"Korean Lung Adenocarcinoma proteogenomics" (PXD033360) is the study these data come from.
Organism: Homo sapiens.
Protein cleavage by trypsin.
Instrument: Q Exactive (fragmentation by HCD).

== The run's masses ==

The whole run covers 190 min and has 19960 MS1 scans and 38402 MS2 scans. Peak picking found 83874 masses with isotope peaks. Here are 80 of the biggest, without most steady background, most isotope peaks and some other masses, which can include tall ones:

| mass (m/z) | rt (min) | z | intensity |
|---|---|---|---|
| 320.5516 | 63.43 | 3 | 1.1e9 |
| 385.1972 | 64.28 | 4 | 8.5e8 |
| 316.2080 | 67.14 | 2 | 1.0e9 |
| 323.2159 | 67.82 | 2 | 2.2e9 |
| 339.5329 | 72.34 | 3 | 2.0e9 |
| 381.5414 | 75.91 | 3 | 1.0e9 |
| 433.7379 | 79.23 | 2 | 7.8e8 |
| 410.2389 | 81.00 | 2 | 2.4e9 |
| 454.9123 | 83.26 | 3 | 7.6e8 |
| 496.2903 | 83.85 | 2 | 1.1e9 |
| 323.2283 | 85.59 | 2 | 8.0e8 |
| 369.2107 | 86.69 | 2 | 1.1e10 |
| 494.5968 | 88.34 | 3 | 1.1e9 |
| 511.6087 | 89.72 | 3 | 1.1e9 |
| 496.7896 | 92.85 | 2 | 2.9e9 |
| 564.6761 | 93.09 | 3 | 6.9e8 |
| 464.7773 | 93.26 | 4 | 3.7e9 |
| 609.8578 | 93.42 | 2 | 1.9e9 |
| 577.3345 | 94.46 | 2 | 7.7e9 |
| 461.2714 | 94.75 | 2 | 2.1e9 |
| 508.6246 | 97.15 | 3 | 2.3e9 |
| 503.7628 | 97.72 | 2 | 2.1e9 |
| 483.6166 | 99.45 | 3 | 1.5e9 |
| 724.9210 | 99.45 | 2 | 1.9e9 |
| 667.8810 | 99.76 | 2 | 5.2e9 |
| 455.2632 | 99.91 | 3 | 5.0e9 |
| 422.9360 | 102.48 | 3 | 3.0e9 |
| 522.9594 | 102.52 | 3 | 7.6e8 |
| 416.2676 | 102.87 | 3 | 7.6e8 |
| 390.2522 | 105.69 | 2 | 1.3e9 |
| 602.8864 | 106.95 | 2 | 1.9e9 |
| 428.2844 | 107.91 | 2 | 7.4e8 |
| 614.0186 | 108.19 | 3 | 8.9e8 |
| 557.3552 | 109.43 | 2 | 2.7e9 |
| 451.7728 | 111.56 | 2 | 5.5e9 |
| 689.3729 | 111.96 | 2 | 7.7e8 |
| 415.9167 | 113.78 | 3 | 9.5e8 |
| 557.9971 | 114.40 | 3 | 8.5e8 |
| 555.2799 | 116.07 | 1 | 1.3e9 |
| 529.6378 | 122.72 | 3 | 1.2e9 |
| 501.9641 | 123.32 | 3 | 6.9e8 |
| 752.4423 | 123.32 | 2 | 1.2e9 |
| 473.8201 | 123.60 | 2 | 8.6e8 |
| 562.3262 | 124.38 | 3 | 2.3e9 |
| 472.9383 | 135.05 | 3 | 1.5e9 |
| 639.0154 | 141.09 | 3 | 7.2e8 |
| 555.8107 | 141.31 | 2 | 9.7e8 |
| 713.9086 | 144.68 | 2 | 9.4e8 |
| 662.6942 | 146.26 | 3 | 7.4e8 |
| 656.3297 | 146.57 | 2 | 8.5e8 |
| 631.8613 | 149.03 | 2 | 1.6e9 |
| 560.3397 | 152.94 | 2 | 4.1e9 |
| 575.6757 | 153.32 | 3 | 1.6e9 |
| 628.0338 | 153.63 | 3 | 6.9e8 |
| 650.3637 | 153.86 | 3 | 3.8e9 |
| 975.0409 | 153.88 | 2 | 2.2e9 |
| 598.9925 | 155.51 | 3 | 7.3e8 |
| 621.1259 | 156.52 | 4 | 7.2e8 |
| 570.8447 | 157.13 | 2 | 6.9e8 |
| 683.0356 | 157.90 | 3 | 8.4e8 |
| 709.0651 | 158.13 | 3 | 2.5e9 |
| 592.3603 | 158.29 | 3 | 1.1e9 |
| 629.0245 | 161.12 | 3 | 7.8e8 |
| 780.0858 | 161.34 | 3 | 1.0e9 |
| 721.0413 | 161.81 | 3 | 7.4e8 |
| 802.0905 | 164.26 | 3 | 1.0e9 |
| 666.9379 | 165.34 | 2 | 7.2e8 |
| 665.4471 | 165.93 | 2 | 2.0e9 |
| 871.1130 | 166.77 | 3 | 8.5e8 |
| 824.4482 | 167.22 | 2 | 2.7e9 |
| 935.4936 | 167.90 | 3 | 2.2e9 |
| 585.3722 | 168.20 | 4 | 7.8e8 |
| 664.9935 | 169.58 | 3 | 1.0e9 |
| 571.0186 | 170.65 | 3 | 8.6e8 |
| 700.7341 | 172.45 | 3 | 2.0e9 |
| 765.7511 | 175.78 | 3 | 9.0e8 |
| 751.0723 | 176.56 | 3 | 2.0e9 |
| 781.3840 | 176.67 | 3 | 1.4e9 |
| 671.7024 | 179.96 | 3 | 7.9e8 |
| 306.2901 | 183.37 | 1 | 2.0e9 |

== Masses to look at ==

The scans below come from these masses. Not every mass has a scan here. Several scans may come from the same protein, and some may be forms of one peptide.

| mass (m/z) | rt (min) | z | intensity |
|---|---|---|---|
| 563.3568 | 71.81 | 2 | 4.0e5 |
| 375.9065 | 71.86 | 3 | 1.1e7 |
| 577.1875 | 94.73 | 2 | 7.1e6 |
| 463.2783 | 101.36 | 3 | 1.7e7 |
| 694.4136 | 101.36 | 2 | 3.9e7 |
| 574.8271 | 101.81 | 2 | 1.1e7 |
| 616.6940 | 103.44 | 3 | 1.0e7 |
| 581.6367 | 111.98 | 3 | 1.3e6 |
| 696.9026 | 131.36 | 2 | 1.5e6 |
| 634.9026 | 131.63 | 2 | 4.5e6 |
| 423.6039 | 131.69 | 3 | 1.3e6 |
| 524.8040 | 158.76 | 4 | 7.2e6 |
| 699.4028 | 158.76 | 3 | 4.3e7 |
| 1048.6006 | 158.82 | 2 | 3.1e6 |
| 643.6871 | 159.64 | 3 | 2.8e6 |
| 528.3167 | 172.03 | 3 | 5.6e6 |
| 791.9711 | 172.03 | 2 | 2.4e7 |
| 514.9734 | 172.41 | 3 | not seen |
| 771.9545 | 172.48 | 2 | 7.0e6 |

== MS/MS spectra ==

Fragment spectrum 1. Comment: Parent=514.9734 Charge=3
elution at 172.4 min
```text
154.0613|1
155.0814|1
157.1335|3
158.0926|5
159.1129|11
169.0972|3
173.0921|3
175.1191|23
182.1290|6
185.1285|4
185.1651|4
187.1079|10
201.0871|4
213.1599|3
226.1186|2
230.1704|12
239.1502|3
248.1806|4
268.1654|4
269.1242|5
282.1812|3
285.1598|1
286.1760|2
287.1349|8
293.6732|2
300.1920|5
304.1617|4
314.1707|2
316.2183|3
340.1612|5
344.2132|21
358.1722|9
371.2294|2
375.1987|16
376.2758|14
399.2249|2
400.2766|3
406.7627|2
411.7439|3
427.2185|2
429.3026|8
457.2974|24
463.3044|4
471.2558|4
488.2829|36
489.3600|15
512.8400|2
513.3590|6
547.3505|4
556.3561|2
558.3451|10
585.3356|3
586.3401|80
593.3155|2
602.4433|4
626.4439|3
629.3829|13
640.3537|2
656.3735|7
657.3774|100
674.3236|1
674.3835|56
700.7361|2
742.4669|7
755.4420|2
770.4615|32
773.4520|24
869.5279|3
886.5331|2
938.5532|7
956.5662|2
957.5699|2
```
Fragment assignments:
175.1191 y1 +R
304.1617 y2 +E
375.1987 y3 +A
488.2829 y4 +I
674.3835 y6 +SV
773.4520 y7 +V
886.5331 y8 +I
957.5699 y9 +A
344.2132 b1 +[+229.1629]-N
457.2974 b2 +L
586.3401 b3 +E
657.3774 b4 +A
770.4615 b5 +I
869.5279 b6 +V
956.5662 b7 +S
158.0926 y1-NH3
287.1349 y2-NH3
358.1722 y3-NH3
471.2558 y4-NH3
656.3735 y6-H2O
755.4420 y7-H2O
640.3537 b4-NH3
938.5532 b7-H2O
316.2183 a1
429.3026 a2
558.3451 a3
629.3829 a4
742.4669 a5
157.1335 internal AI-CO
159.1129 internal VS-CO
169.0972 internal VS-H2O
173.0921 internal EA-CO
185.1285 internal AI
185.1651 internal IV-CO
187.1079 internal VS
201.0871 internal EA
213.1599 internal IV
268.1654 internal VSV-H2O
282.1812 internal IVS-H2O
286.1760 internal VSV
300.1920 internal IVS
314.1707 internal LEA
371.2294 internal AIVS
230.1704 cleaved tag
Peptide: [+229.1629]-NLEAIVSVIAER
Reliability: very high, 99%

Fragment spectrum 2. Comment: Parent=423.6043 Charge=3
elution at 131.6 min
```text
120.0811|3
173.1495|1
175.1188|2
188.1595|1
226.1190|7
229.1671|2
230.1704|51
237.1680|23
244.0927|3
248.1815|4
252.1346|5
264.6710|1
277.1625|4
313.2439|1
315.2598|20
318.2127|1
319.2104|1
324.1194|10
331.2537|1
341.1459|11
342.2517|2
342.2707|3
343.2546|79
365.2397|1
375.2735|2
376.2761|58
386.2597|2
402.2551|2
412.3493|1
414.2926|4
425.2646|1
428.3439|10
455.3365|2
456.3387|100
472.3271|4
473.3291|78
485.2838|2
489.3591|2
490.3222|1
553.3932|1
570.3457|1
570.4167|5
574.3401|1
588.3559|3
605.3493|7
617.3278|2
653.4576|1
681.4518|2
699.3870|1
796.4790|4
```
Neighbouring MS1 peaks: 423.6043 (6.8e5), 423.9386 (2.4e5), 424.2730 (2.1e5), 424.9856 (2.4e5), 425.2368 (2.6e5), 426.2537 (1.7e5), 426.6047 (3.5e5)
Fragment assignments:
376.2761 y1 +K[+229.1629]
473.3291 y2 +P
237.1680 y2²⁺
588.3559 y3 +D
343.2546 b1 +[+229.1629]-L
456.3387 b2 +L
553.3932 b3 +P
681.4518 b4 +Q
796.4790 b5 +D
570.3457 y3-H2O
699.3870 y4-NH3
315.2598 a1
428.3439 a2
653.4576 a4
226.1190 internal PQ
244.0927 internal QD
341.1459 internal PQD
230.1704 cleaved tag
Peptide: [+229.1629]-LLPQDPK[+229.1629]
Reliability: very high, 99%

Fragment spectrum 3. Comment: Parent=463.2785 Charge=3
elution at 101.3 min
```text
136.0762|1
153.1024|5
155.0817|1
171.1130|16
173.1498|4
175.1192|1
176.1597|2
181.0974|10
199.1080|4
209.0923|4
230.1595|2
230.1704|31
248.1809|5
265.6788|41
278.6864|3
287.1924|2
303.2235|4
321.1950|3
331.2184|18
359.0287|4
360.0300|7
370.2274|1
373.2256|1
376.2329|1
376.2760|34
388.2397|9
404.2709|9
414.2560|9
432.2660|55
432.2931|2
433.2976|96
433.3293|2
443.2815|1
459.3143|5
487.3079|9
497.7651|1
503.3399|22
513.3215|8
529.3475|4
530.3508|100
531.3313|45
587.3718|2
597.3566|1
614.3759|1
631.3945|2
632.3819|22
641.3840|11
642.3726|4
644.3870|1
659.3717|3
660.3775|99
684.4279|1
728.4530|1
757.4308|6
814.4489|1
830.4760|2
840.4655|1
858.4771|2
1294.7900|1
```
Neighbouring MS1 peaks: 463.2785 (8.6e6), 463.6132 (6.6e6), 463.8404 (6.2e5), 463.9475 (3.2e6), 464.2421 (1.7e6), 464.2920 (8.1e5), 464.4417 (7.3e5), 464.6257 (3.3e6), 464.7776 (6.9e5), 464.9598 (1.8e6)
Fragment assignments:
376.2760 y1 +K[+229.1629]
433.2976 y2 +G
530.3508 y3 +P
265.6788 y3²⁺
631.3945 y4 +T
728.4530 y5 +P
331.2184 b1 +[+229.1629]-T
432.2660 b2 +T
531.3313 b3 +V
660.3775 b4 +E
757.4308 b5 +P
858.4771 b6 +T
614.3759 y4-NH3
414.2560 b2-H2O
513.3215 b3-H2O
642.3726 b4-H2O
840.4655 b6-H2O
303.2235 a1
404.2709 a2
503.3399 a3
632.3819 a4
155.0817 internal PG
171.1130 internal PT-CO
181.0974 internal PT-H2O
199.1080 internal PT
230.1704 cleaved tag
Peptide: [+229.1629]-TTVEPTPGK[+229.1629]
Reliability: very high, 99%

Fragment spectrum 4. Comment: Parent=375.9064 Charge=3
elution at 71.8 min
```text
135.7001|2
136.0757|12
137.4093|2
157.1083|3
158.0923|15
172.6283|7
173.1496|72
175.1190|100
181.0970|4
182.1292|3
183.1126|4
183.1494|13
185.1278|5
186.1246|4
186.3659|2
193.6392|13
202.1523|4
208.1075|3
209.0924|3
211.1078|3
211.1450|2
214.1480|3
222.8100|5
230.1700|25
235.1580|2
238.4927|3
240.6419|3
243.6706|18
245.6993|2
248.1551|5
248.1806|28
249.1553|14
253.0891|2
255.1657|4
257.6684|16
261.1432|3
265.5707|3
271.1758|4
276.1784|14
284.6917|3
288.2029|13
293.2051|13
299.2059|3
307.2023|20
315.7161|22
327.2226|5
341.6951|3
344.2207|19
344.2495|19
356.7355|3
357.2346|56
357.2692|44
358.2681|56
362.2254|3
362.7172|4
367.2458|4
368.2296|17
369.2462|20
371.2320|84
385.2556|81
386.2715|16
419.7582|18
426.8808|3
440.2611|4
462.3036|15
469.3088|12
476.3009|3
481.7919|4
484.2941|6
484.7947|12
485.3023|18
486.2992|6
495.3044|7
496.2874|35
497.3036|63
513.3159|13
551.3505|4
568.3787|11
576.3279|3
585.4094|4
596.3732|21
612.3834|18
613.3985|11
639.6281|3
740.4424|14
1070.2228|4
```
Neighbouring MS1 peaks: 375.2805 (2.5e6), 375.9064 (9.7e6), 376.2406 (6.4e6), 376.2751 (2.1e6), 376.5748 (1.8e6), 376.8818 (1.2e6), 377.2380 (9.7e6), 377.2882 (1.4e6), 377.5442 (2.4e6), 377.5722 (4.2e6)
Fragment assignments:
175.1190 y1 +R
288.2029 y2 +L
385.2556 y3 +P
513.3159 y4 +Q
612.3834 y5 +V
740.4424 y6 +Q
386.2715 b1 +[+229.1629]-R
193.6392 b1²⁺
257.6684 b2²⁺ +Q
613.3985 b3 +V
307.2023 b3²⁺
371.2320 b4²⁺ +Q
419.7582 b5²⁺ +P
476.3009 b6²⁺ +L
157.1083 y1-H2O
158.0923 y1-NH3
271.1758 y2-NH3
367.2458 y3-H2O
368.2296 y3-NH3
495.3044 y4-H2O
496.2874 y4-NH3
497.3036 b2-NH3
249.1553 b2-NH3²⁺
596.3732 b3-NH3
362.2254 b4-H2O²⁺
362.7172 b4-NH3²⁺
585.4094 a3
183.1494 internal PL-CO
211.1450 internal PL
230.1700 cleaved tag
Peptide: [+229.1629]-RQVQPLR
Reliability: very high, 99%

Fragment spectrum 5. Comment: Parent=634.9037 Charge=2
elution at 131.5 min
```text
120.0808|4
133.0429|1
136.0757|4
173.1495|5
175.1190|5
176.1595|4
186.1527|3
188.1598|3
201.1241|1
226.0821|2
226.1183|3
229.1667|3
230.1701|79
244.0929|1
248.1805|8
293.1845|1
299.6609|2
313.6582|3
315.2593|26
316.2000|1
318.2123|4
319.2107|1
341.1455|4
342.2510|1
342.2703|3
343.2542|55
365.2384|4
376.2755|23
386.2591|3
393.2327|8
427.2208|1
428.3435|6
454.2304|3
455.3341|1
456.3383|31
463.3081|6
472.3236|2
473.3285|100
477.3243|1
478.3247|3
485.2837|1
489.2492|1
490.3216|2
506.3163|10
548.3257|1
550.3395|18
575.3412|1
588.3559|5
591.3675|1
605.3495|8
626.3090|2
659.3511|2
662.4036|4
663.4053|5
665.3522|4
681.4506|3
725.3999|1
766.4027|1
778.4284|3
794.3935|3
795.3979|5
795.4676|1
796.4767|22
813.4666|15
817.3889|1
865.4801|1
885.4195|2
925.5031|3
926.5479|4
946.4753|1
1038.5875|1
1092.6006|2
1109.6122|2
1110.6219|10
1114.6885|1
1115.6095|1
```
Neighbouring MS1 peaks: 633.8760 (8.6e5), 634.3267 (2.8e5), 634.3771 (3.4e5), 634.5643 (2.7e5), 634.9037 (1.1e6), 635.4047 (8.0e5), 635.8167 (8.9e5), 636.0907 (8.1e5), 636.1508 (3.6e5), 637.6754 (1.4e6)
Same neutral mass as scan 2, in a different charge state and at about the same time. The peaks in common include scan 2's b1, b2, b4, b5, y1, y2 and y3.
Fragment assignments:
376.2755 y1 +K[+229.1629]
473.3285 y2 +P
588.3559 y3 +D
813.4666 y5 +PQ
926.5479 y6 +L
343.2542 b1 +[+229.1629]-L
456.3383 b2 +L
681.4506 b4 +PQ
796.4767 b5 +D
315.2593 a1
428.3435 a2
226.1183 internal PQ
244.0929 internal QD
341.1455 internal PQD
454.2304 internal LPQD
230.1701 cleaved tag
Peptide: [+229.1629]-LLPQDPK[+229.1629]
Reliability: high, 95%

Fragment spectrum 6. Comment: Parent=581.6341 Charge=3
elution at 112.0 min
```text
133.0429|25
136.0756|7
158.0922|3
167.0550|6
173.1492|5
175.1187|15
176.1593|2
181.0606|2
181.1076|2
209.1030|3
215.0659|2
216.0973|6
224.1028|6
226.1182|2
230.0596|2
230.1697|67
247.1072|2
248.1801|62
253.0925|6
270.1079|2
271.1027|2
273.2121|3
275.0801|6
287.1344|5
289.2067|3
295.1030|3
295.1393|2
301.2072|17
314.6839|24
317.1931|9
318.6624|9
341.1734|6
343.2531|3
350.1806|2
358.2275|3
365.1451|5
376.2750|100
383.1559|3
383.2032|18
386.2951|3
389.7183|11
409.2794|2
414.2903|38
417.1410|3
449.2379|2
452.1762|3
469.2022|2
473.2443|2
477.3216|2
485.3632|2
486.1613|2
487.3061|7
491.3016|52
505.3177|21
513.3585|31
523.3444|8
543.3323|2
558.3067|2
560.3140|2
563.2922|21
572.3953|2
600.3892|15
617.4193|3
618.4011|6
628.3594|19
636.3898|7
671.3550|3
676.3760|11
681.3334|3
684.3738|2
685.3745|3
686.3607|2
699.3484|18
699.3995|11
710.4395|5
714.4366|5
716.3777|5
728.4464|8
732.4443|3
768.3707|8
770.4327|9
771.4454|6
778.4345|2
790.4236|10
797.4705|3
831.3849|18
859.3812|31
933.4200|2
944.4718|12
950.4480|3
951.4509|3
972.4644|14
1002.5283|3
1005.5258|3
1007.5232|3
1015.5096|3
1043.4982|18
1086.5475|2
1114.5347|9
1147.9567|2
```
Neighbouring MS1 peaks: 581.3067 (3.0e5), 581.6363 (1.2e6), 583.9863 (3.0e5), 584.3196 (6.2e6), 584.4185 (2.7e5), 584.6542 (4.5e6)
Fragment assignments:
175.1187 y1 +R
317.1931 y3 +AA
301.2072 b1 +[+229.1629]-A
414.2903 b2 +L
513.3585 b3 +V
600.3892 b4 +S
728.4464 b5 +Q
1002.5283 b7 +C[+57.0215]N
158.0922 y1-NH3
224.1028 y4-NH3²⁺
563.2922 y5-CH4SO
676.3760 y6-CH4SO
790.4236 y7-CH4SO
950.4480 y8-CH4SO
710.4395 b5-H2O
273.2121 a1
386.2951 a2
485.3632 a3
572.3953 a4
133.0429 imm. C(cam)
136.0756 imm. Y
230.1697 cleaved tag
951.4509 y8-CH4SO iso1
Peptide: [+229.1629]-ALVSQC[+57.0215]NLYM[+15.9949]AAR isolated at M+1
Reliability: very high, 99%

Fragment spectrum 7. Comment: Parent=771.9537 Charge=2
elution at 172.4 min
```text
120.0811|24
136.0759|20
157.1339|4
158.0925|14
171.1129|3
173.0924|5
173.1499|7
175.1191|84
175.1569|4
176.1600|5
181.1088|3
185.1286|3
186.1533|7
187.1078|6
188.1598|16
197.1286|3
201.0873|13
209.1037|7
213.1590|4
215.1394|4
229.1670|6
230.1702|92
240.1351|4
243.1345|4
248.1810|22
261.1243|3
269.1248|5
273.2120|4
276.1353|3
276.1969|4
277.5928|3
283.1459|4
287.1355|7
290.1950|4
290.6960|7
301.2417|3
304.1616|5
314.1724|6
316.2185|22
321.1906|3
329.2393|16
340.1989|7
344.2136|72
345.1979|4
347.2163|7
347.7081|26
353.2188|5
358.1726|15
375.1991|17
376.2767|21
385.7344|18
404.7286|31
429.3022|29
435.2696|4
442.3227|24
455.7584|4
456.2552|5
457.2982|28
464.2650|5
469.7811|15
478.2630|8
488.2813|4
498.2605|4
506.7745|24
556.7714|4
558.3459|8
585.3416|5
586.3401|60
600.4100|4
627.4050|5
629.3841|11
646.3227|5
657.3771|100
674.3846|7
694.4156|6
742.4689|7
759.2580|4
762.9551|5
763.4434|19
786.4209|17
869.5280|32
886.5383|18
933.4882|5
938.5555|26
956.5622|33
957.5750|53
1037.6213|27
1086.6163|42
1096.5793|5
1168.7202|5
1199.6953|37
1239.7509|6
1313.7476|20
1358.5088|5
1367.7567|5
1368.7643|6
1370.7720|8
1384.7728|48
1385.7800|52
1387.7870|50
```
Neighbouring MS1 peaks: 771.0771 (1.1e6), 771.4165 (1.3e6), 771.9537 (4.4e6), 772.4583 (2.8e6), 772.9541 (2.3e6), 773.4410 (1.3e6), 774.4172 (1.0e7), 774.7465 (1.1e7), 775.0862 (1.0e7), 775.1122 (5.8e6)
The same neutral mass as scan 1, in a different charge state and at about the same time. The peaks in common include scan 1's b7, y1, y2, y3, y4, y6, y8 and y9.
Fragment assignments:
175.1191 y1 +R
304.1616 y2 +E
375.1991 y3 +A
488.2813 y4 +I
674.3846 y6 +SV
886.5383 y8 +IV
957.5750 y9 +A
1086.6163 y10 +E
1199.6953 y11 +L
344.2136 b1 +[+229.1629]-N
457.2982 b2 +L
586.3401 b3 +E
657.3771 b4 +A
869.5280 b6 +IV
956.5622 b7 +S
1168.7202 b9 +VI
1239.7509 b10 +A
158.0925 y1-NH3
287.1355 y2-NH3
358.1726 y3-NH3
938.5555 b7-H2O
1037.6213 b8-H2O
316.2185 a1
429.3022 a2
558.3459 a3
629.3841 a4
762.9551 precursor-H2O²⁺
763.4434 precursor-NH3²⁺
157.1339 internal AI-CO
173.0924 internal EA-CO
185.1286 internal AI
187.1078 internal VS
201.0873 internal EA
213.1590 internal IV
215.1394 internal LE-CO
243.1345 internal LE
314.1724 internal LEA
230.1702 cleaved tag
Peptide: [+229.1629]-NLEAIVSVIAER
Reliability: very high, 99%

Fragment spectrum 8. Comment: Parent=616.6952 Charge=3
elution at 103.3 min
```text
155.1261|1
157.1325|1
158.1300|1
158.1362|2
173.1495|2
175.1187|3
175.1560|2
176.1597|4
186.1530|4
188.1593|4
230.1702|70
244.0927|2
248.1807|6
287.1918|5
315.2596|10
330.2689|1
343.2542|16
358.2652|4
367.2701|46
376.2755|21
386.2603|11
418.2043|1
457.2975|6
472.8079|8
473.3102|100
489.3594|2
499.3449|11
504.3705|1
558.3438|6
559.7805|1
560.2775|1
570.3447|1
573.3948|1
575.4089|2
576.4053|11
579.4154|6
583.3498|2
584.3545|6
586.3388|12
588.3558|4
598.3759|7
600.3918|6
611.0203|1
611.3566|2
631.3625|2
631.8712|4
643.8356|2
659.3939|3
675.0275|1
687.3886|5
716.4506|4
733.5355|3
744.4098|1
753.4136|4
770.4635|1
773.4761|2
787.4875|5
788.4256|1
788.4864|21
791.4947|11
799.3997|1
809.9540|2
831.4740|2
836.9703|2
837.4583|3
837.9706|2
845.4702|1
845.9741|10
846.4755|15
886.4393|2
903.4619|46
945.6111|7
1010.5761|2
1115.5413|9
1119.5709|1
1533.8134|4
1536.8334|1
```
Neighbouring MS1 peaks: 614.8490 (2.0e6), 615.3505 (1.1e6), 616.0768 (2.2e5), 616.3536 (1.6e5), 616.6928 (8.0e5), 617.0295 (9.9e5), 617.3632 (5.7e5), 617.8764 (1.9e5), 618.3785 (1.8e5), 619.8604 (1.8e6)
Fragment assignments:
376.2755 y1 +K[+229.1629]
733.5355 y2 +K[+229.1629]
367.2701 y2²⁺
945.6111 y4 +PD
473.3102 y4²⁺
631.8712 y7²⁺ +TTD
753.4136 y9²⁺ +NE
343.2542 b1 +[+229.1629]-L
457.2975 b2 +N
586.3388 b3 +E
687.3886 b4 +T
903.4619 b6 +TD
1115.5413 b8 +PD
358.2652 y1-H2O
744.4098 y9-H2O²⁺
886.4393 b6-NH3
315.2596 a1
558.3438 a3
659.3939 a4
611.0203 precursor-NH3³⁺
244.0927 internal NE
570.3447 internal PDK[+229.1629]
230.1702 cleaved tag
611.3566 precursor-NH3³⁺ iso1
Peptide: [+229.1629]-LNETTDPDK[+229.1629]K[+229.1629]
Reliability: very high, 99%

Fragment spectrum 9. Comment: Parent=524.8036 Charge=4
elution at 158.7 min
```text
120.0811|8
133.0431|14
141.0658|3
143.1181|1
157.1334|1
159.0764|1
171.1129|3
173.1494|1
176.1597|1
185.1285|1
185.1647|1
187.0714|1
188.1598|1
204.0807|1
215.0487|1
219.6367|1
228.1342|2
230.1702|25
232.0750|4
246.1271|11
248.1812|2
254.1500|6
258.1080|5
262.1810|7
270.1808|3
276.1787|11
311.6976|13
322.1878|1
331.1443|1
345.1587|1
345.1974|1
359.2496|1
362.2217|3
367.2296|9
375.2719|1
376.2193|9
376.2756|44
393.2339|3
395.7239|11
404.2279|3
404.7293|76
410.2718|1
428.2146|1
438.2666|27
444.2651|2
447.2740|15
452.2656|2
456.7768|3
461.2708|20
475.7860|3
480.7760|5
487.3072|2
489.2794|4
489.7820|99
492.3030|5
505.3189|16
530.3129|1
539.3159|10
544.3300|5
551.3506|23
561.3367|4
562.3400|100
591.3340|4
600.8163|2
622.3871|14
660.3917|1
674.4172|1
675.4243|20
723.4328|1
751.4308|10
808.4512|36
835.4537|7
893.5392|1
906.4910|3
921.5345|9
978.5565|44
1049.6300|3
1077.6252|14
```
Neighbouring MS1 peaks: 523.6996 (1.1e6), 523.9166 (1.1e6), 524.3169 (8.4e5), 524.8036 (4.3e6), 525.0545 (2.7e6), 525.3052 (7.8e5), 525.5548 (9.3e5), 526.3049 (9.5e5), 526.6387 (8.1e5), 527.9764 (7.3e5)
Fragment assignments:
376.2756 y1 +K[+229.1629]
505.3189 y2 +E
562.3400 y3 +G
675.4243 y4 +I
835.4537 y5 +C[+57.0215]
906.4910 y6 +A
367.2296 b1 +[+229.1629]-H
438.2666 b2 +A
219.6367 b2²⁺
551.3506 b3 +L
276.1787 b3²⁺
622.3871 b4 +A
311.6976 b4²⁺
751.4308 b5 +E
376.2193 b5²⁺
808.4512 b6 +G
404.7293 b6²⁺
921.5345 b7 +L
461.2708 b7²⁺
978.5565 b8 +G
489.7820 b8²⁺
1077.6252 b9 +V
539.3159 b9²⁺
359.2496 y1-NH3
487.3072 y2-H2O
544.3300 y3-H2O
395.7239 b6-H2O²⁺
452.2656 b7-H2O²⁺
480.7760 b8-H2O²⁺
530.3129 b9-H2O²⁺
410.2718 a2
723.4328 a5
893.5392 a7
1049.6300 a9
143.1181 internal GL-CO
157.1334 internal AL-CO
159.0764 internal EG-CO
171.1129 internal GL
185.1285 internal AL
187.0714 internal EG
204.0807 internal AC[+57.0215]-CO
228.1342 internal GLG
232.0750 internal AC[+57.0215]
258.1080 internal AEG
270.1808 internal LGV
331.1443 internal C[+57.0215]IG
345.1587 internal IAC[+57.0215]
133.0431 imm. C(cam)
230.1702 cleaved tag
Peptide: [+229.1629]-HALAEGLGVIAC[+57.0215]IGEK[+229.1629]
Reliability: very high, 99%

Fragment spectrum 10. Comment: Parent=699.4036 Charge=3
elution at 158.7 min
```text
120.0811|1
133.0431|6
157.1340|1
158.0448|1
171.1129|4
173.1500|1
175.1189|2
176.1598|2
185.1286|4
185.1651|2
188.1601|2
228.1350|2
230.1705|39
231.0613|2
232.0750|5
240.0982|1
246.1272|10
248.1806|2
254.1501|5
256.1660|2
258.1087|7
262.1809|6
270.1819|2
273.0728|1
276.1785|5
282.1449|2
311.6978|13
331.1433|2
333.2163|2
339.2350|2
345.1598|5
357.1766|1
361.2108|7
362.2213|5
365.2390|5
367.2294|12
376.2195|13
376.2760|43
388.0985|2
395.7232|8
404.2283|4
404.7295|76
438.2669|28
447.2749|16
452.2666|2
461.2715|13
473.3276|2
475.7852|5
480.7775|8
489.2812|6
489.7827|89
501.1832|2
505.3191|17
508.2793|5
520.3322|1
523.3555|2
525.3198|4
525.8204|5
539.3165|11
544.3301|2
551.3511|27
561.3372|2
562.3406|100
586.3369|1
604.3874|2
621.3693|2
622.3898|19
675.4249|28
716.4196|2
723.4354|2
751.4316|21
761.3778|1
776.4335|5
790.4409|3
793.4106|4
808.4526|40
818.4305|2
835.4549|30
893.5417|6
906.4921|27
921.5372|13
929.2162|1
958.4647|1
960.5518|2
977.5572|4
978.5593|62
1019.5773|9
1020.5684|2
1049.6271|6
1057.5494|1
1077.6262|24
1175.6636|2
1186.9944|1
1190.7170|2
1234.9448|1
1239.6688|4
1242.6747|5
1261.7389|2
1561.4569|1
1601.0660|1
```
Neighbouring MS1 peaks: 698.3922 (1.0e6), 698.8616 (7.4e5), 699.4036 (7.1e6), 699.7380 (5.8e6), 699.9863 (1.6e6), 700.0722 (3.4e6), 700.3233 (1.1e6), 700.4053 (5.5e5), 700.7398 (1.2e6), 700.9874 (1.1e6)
The same neutral mass as scan 9, at another charge and at about the same time. The peaks in common include scan 9's b9, b9²⁺, y1, y2, y3, y4, y5 and y6.
Fragment assignments:
376.2760 y1 +K[+229.1629]
505.3191 y2 +E
562.3406 y3 +G
675.4249 y4 +I
835.4549 y5 +C[+57.0215]
906.4921 y6 +A
1019.5773 y7 +I
1175.6636 y9 +GV
367.2294 b1 +[+229.1629]-H
438.2669 b2 +A
551.3511 b3 +L
276.1785 b3²⁺
622.3898 b4 +A
311.6978 b4²⁺
751.4316 b5 +E
376.2195 b5²⁺
808.4526 b6 +G
404.7295 b6²⁺
921.5372 b7 +L
461.2715 b7²⁺
978.5593 b8 +G
489.7827 b8²⁺
1077.6262 b9 +V
539.3165 b9²⁺
1190.7170 b10 +I
1261.7389 b11 +A
544.3301 y3-H2O
818.4305 y5-NH3
790.4409 b6-H2O
395.7232 b6-H2O²⁺
452.2666 b7-H2O²⁺
960.5518 b8-H2O
480.7775 b8-H2O²⁺
339.2350 a1
523.3555 a3
723.4354 a5
893.5417 a7
1049.6271 a9
157.1340 internal AL-CO
171.1129 internal GL
185.1286 internal AL
228.1350 internal GLG
232.0750 internal AC[+57.0215]
240.0982 internal AEG-H2O
256.1660 internal ALA
258.1087 internal AEG
270.1819 internal LGV
331.1433 internal C[+57.0215]IG
345.1598 internal IAC[+57.0215]
357.1766 internal EGLG
133.0431 imm. C(cam)
230.1705 cleaved tag
Peptide: [+229.1629]-HALAEGLGVIAC[+57.0215]IGEK[+229.1629]
Reliability: very high, 99%

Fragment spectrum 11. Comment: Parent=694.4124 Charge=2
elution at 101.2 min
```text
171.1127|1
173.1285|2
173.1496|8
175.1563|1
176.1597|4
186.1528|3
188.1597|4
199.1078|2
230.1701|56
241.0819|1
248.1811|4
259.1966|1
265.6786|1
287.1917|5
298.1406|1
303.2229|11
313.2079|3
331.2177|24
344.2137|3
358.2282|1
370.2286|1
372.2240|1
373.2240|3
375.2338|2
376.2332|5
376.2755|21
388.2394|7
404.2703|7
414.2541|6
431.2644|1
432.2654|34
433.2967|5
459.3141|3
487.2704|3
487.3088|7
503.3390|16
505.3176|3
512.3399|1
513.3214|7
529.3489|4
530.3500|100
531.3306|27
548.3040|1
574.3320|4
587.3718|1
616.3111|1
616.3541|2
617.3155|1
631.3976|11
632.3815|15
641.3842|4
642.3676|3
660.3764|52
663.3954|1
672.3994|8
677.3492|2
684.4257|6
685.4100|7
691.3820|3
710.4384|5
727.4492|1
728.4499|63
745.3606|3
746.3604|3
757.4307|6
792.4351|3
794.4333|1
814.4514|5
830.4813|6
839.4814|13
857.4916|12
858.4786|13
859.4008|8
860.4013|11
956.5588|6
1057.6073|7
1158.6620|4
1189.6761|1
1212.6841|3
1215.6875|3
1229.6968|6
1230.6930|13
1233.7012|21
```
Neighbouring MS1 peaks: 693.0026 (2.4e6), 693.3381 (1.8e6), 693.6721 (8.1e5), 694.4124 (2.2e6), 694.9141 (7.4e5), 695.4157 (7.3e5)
The same neutral mass as scan 3, in a different charge state and at about the same time. Recurring here: scan 3's b4, b5, b6, y1, y2, y3, y4 and y5.
Fragment assignments:
376.2755 y1 +K[+229.1629]
433.2967 y2 +G
530.3500 y3 +P
631.3976 y4 +T
728.4499 y5 +P
857.4916 y6 +E
956.5588 y7 +V
1057.6073 y8 +T
331.2177 b1 +[+229.1629]-T
432.2654 b2 +T
531.3306 b3 +V
660.3764 b4 +E
757.4307 b5 +P
858.4786 b6 +T
512.3399 y3-H2O
710.4384 y5-H2O
839.4814 y6-H2O
414.2541 b2-H2O
513.3214 b3-H2O
642.3676 b4-H2O
303.2229 a1
404.2703 a2
503.3390 a3
632.3815 a4
830.4813 a6
685.4100 precursor-H2O²⁺
171.1127 internal PT-CO
199.1078 internal PT
230.1701 cleaved tag
Peptide: [+229.1629]-TTVEPTPGK[+229.1629]
Reliability: very high, 99%
Likely also present: [+229.1629]-QEEENPAEETGEEK[+229.1629], 3+, precursor 693.00. Ions: b2 487.2704, y2 505.3176, b3 616.3111, y4 691.3820, b4 745.3606, y5 792.4351, b5 859.4008

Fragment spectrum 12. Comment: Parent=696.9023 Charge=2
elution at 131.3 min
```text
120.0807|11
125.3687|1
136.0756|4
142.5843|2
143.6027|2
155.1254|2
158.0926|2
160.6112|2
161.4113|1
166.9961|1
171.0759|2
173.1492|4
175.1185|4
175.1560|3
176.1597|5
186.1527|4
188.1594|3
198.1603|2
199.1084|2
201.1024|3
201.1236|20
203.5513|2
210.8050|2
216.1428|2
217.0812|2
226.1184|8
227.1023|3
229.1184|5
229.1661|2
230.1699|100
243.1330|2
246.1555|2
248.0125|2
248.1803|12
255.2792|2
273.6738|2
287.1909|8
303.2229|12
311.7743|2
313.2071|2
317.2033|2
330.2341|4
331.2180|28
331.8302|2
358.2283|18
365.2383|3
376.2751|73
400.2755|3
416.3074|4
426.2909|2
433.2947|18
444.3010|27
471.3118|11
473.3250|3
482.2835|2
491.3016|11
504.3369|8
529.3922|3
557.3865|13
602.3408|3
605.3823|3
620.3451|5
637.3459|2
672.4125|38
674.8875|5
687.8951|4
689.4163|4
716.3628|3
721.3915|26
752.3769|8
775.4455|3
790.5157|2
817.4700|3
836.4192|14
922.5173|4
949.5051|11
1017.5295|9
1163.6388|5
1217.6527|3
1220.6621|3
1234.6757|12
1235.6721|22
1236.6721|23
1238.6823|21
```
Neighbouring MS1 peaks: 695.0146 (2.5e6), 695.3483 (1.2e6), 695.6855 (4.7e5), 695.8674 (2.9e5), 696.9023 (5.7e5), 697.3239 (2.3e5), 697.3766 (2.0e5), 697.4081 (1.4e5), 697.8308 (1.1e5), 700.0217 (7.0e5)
Fragment assignments:
376.2751 y1 +K[+229.1629]
491.3016 y2 +D
620.3451 y3 +E
721.3915 y4 +T
836.4192 y5 +D
949.5051 y6 +L
331.2180 b1 +[+229.1629]-T
444.3010 b2 +L
557.3865 b3 +L
672.4125 b4 +D
1017.5295 b7 +TED
426.2909 b2-H2O
303.2229 a1
416.3074 a2
529.3922 a3
687.8951 precursor-H2O²⁺
230.1699 cleaved tag
Peptide: [+229.1629]-TLLDTEDK[+229.1629]
Reliability: very high, 99%

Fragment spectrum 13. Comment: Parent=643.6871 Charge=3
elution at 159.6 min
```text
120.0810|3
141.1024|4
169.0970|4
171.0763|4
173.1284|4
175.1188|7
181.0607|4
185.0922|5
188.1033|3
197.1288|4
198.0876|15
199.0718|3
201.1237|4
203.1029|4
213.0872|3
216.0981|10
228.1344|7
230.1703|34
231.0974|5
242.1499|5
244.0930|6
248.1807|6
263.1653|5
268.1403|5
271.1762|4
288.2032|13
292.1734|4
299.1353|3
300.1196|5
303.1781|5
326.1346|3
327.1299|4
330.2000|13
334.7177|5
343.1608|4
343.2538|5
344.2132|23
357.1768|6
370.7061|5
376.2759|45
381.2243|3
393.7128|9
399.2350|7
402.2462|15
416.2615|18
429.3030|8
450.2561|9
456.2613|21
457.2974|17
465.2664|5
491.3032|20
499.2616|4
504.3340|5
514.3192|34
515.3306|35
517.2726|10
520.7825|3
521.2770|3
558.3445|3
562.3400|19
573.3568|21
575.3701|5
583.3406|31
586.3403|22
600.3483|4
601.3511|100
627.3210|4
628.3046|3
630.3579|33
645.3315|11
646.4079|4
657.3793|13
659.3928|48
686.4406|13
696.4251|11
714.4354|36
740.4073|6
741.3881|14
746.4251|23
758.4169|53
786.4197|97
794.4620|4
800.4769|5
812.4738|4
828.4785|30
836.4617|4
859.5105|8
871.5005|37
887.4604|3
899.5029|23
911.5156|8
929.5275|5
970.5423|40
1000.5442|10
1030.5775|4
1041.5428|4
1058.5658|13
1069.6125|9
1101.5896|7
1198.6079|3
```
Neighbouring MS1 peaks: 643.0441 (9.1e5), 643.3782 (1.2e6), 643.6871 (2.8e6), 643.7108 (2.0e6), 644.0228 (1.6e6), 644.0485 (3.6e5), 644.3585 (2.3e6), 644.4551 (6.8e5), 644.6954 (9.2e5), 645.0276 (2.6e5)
Fragment assignments:
288.2032 y2 +RI
416.2615 y3 +Q
515.3306 y4 +V
630.3579 y5 +D
758.4169 y6 +Q
871.5005 y7 +L
1000.5442 y8 +E
1101.5896 y9 +T
344.2132 b1 +[+229.1629]-N
457.2974 b2 +L
514.3192 b3 +G
601.3511 b4 +S
714.4354 b5 +I
828.4785 b6 +N
929.5275 b7 +T
1058.5658 b8 +E
271.1762 y2-NH3
399.2350 y3-NH3
740.4073 y6-H2O
741.3881 y6-NH3
370.7061 y6-H2O²⁺
1198.6079 y10-NH3
583.3406 b4-H2O
696.4251 b5-H2O
911.5156 b7-H2O
1041.5428 b8-NH3
429.3030 a2
573.3568 a4
686.4406 a5
1030.5775 a8
173.1284 internal SI-CO
188.1033 internal NT-CO
198.0876 internal NT-H2O
201.1237 internal SI
203.1029 internal TE-CO
213.0872 internal TE-H2O
216.0981 internal NT
228.1344 internal IN
231.0974 internal TE
242.1499 internal LQ
244.0930 internal QD
343.1608 internal QDV
357.1768 internal LQD
499.2616 internal DVQR
230.1703 cleaved tag
Peptide: [+229.1629]-NLGSINTELQDVQRI
Reliability: high, 90%

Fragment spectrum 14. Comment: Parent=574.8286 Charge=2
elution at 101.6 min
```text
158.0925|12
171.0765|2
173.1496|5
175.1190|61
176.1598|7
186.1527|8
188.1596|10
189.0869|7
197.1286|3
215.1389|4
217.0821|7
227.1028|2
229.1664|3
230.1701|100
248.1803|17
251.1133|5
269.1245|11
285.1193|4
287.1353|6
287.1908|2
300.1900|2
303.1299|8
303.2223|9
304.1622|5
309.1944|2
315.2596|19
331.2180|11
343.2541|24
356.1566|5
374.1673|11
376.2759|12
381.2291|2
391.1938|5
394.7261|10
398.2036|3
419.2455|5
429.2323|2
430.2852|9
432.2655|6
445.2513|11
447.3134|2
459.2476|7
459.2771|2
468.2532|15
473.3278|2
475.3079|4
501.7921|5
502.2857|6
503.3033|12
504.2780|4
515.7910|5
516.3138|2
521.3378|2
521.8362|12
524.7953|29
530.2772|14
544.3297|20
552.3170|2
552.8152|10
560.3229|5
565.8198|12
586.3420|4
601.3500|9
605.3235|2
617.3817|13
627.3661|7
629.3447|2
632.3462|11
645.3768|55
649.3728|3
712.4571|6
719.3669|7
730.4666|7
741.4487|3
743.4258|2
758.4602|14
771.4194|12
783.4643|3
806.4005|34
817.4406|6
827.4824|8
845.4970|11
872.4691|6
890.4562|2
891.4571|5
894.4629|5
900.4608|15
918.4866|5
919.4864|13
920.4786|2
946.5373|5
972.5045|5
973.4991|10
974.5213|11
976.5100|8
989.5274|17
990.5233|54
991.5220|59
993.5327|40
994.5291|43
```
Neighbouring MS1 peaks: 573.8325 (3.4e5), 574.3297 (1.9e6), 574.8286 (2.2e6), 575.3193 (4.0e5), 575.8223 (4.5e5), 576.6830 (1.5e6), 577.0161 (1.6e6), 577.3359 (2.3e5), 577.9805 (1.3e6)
Fragment assignments:
175.1190 y1 +R
304.1622 y2 +E
391.1938 y3 +S
504.2780 y4 +I
605.3235 y5 +T
719.3669 y6 +N
806.4005 y7 +S
343.2541 b1 +[+229.1629]-I
430.2852 b2 +S
544.3297 b3 +N
645.3768 b4 +T
758.4602 b5 +I
845.4970 b6 +S
158.0925 y1-NH3
287.1353 y2-NH3
374.1673 y3-NH3
627.3661 b4-H2O
827.4824 b6-H2O
315.2596 a1
617.3817 a4
730.4666 a5
565.8198 precursor-H2O²⁺
285.1193 internal SNT-H2O
303.1299 internal SNT
230.1701 cleaved tag
Peptide: [+229.1629]-ISNTISER
Reliability: very high, 99%

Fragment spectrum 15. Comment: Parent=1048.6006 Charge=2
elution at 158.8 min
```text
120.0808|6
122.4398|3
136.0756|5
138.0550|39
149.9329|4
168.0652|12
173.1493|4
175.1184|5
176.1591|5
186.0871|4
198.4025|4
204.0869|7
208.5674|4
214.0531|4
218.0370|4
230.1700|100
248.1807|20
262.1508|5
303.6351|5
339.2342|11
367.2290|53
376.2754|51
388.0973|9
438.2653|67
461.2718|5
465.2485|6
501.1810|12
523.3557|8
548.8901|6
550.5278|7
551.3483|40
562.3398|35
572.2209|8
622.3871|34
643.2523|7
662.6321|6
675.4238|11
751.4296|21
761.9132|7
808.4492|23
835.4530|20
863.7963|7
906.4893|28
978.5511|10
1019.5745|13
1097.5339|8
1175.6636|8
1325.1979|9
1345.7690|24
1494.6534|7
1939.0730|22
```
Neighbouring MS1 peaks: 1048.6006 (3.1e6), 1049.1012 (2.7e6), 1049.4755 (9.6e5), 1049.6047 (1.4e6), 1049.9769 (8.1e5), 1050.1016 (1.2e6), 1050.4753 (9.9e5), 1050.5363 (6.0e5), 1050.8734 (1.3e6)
The same neutral mass as scan 9, in a different charge state and at about the same time. The peaks in common include scan 9's b5, b6, b8, y1, y3, y4, y5 and y6.
Fragment assignments:
376.2754 y1 +K[+229.1629]
562.3398 y3 +GE
675.4238 y4 +I
835.4530 y5 +C[+57.0215]
906.4893 y6 +A
1019.5745 y7 +I
1175.6636 y9 +GV
1345.7690 y11 +GL
367.2290 b1 +[+229.1629]-H
438.2653 b2 +A
551.3483 b3 +L
622.3871 b4 +A
751.4296 b5 +E
808.4492 b6 +G
978.5511 b8 +LG
339.2342 a1
523.3557 a3
230.1700 cleaved tag
Peptide: [+229.1629]-HALAEGLGVIAC[+57.0215]IGEK[+229.1629]
Reliability: very high, 99%

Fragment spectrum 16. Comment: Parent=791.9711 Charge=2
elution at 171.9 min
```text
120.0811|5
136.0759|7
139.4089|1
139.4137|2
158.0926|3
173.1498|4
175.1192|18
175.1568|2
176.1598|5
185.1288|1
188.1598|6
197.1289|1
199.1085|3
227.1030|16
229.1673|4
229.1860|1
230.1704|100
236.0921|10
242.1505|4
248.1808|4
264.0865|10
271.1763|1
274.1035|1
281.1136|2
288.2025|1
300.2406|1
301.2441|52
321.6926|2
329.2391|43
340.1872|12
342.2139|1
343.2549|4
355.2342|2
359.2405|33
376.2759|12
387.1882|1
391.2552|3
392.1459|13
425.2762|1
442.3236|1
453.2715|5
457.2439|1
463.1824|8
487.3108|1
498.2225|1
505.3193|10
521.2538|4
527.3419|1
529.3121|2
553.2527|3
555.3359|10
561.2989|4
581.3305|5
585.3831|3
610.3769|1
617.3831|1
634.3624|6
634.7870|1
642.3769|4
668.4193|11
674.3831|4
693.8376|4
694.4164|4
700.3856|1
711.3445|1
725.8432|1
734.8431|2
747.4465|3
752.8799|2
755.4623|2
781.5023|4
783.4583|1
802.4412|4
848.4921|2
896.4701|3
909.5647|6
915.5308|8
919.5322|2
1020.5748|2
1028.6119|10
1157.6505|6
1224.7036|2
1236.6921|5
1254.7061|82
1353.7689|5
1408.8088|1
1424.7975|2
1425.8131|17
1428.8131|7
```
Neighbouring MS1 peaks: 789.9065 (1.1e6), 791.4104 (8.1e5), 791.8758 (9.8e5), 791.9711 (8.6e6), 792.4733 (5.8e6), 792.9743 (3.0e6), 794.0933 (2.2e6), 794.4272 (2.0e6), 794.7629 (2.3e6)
Fragment assignments:
175.1192 y1 +R
288.2025 y2 +L
359.2405 y3 +A
561.2989 y5 +SD
674.3831 y6 +L
802.4412 y7 +Q
915.5308 y8 +L
1028.6119 y9 +I
1157.6505 y10 +E
1254.7061 y11 +P
329.2391 b1 +[+229.1629]-V
555.3359 b3 +PE
668.4193 b4 +I
781.5023 b5 +L
909.5647 b6 +Q
1224.7036 b9 +LSD
158.0926 y1-NH3
271.1763 y2-NH3
342.2139 y3-NH3
457.2439 y4-NH3
1236.6921 y11-H2O
301.2441 a1
527.3419 a3
783.4583 precursor-NH3²⁺
185.1288 internal AL
199.1085 internal PE-CO
227.1030 internal PE
242.1505 internal LQ
274.1035 internal SDA
340.1872 internal PEI
355.2342 internal ILQ
387.1882 internal LSDA
453.2715 internal PEIL
581.3305 internal PEILQ
694.4164 internal PEILQL
230.1704 cleaved tag
Peptide: [+229.1629]-VPEILQLSDALR
Reliability: very high, 99%

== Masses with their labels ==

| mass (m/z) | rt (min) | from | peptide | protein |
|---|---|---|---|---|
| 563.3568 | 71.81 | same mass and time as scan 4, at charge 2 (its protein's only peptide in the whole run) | [+229.1629]-RQVQPLR | CCDC127 (rests on one peptide) |
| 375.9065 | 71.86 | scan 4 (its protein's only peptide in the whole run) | [+229.1629]-RQVQPLR | CCDC127 (rests on one peptide) |
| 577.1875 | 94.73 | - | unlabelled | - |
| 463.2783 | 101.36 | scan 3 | [+229.1629]-TTVEPTPGK[+229.1629] | EML4 |
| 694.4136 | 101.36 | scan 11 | [+229.1629]-TTVEPTPGK[+229.1629] | EML4 |
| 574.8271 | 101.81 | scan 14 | [+229.1629]-ISNTISER | ALOX5 |
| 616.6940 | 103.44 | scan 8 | [+229.1629]-LNETTDPDK[+229.1629]K[+229.1629] | CARS1 |
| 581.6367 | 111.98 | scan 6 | [+229.1629]-ALVSQC[+57.0215]NLYM[+15.9949]AAR isolated at M+1 | CARS1 |
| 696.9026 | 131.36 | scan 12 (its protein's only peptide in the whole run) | [+229.1629]-TLLDTEDK[+229.1629] | CLIP1 (rests on one peptide) |
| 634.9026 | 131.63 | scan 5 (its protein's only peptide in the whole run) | [+229.1629]-LLPQDPK[+229.1629] | GSTZ1 (rests on one peptide) |
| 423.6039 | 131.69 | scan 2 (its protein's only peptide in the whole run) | [+229.1629]-LLPQDPK[+229.1629] | GSTZ1 (rests on one peptide) |
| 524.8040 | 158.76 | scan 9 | [+229.1629]-HALAEGLGVIAC[+57.0215]IGEK[+229.1629] | TPI1 |
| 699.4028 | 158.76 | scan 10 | [+229.1629]-HALAEGLGVIAC[+57.0215]IGEK[+229.1629] | TPI1 |
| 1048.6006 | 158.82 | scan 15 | [+229.1629]-HALAEGLGVIAC[+57.0215]IGEK[+229.1629] | TPI1 |
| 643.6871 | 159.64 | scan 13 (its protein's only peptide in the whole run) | [+229.1629]-NLGSINTELQDVQRI | SEC22B (rests on one peptide) |
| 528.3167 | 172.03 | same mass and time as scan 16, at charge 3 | [+229.1629]-VPEILQLSDALR | CARS1 |
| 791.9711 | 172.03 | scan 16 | [+229.1629]-VPEILQLSDALR | CARS1 |
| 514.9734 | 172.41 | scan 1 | [+229.1629]-NLEAIVSVIAER | ALOX5 |
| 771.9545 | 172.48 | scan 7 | [+229.1629]-NLEAIVSVIAER | ALOX5 |

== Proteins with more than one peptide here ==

- Scans 1, 7 and 14: 2 peptides of Polyunsaturated fatty acid 5-lipoxygenase (ALOX5, P09917). These scans cover residues 215-222 and 641-652 of its 674 residues.
- Scans 6, 8 and 16: 3 peptides of Cysteine--tRNA ligase, cytoplasmic (CARS1, P49589). These scans cover residues 140-149, 520-532 and 607-618 of its 748 residues.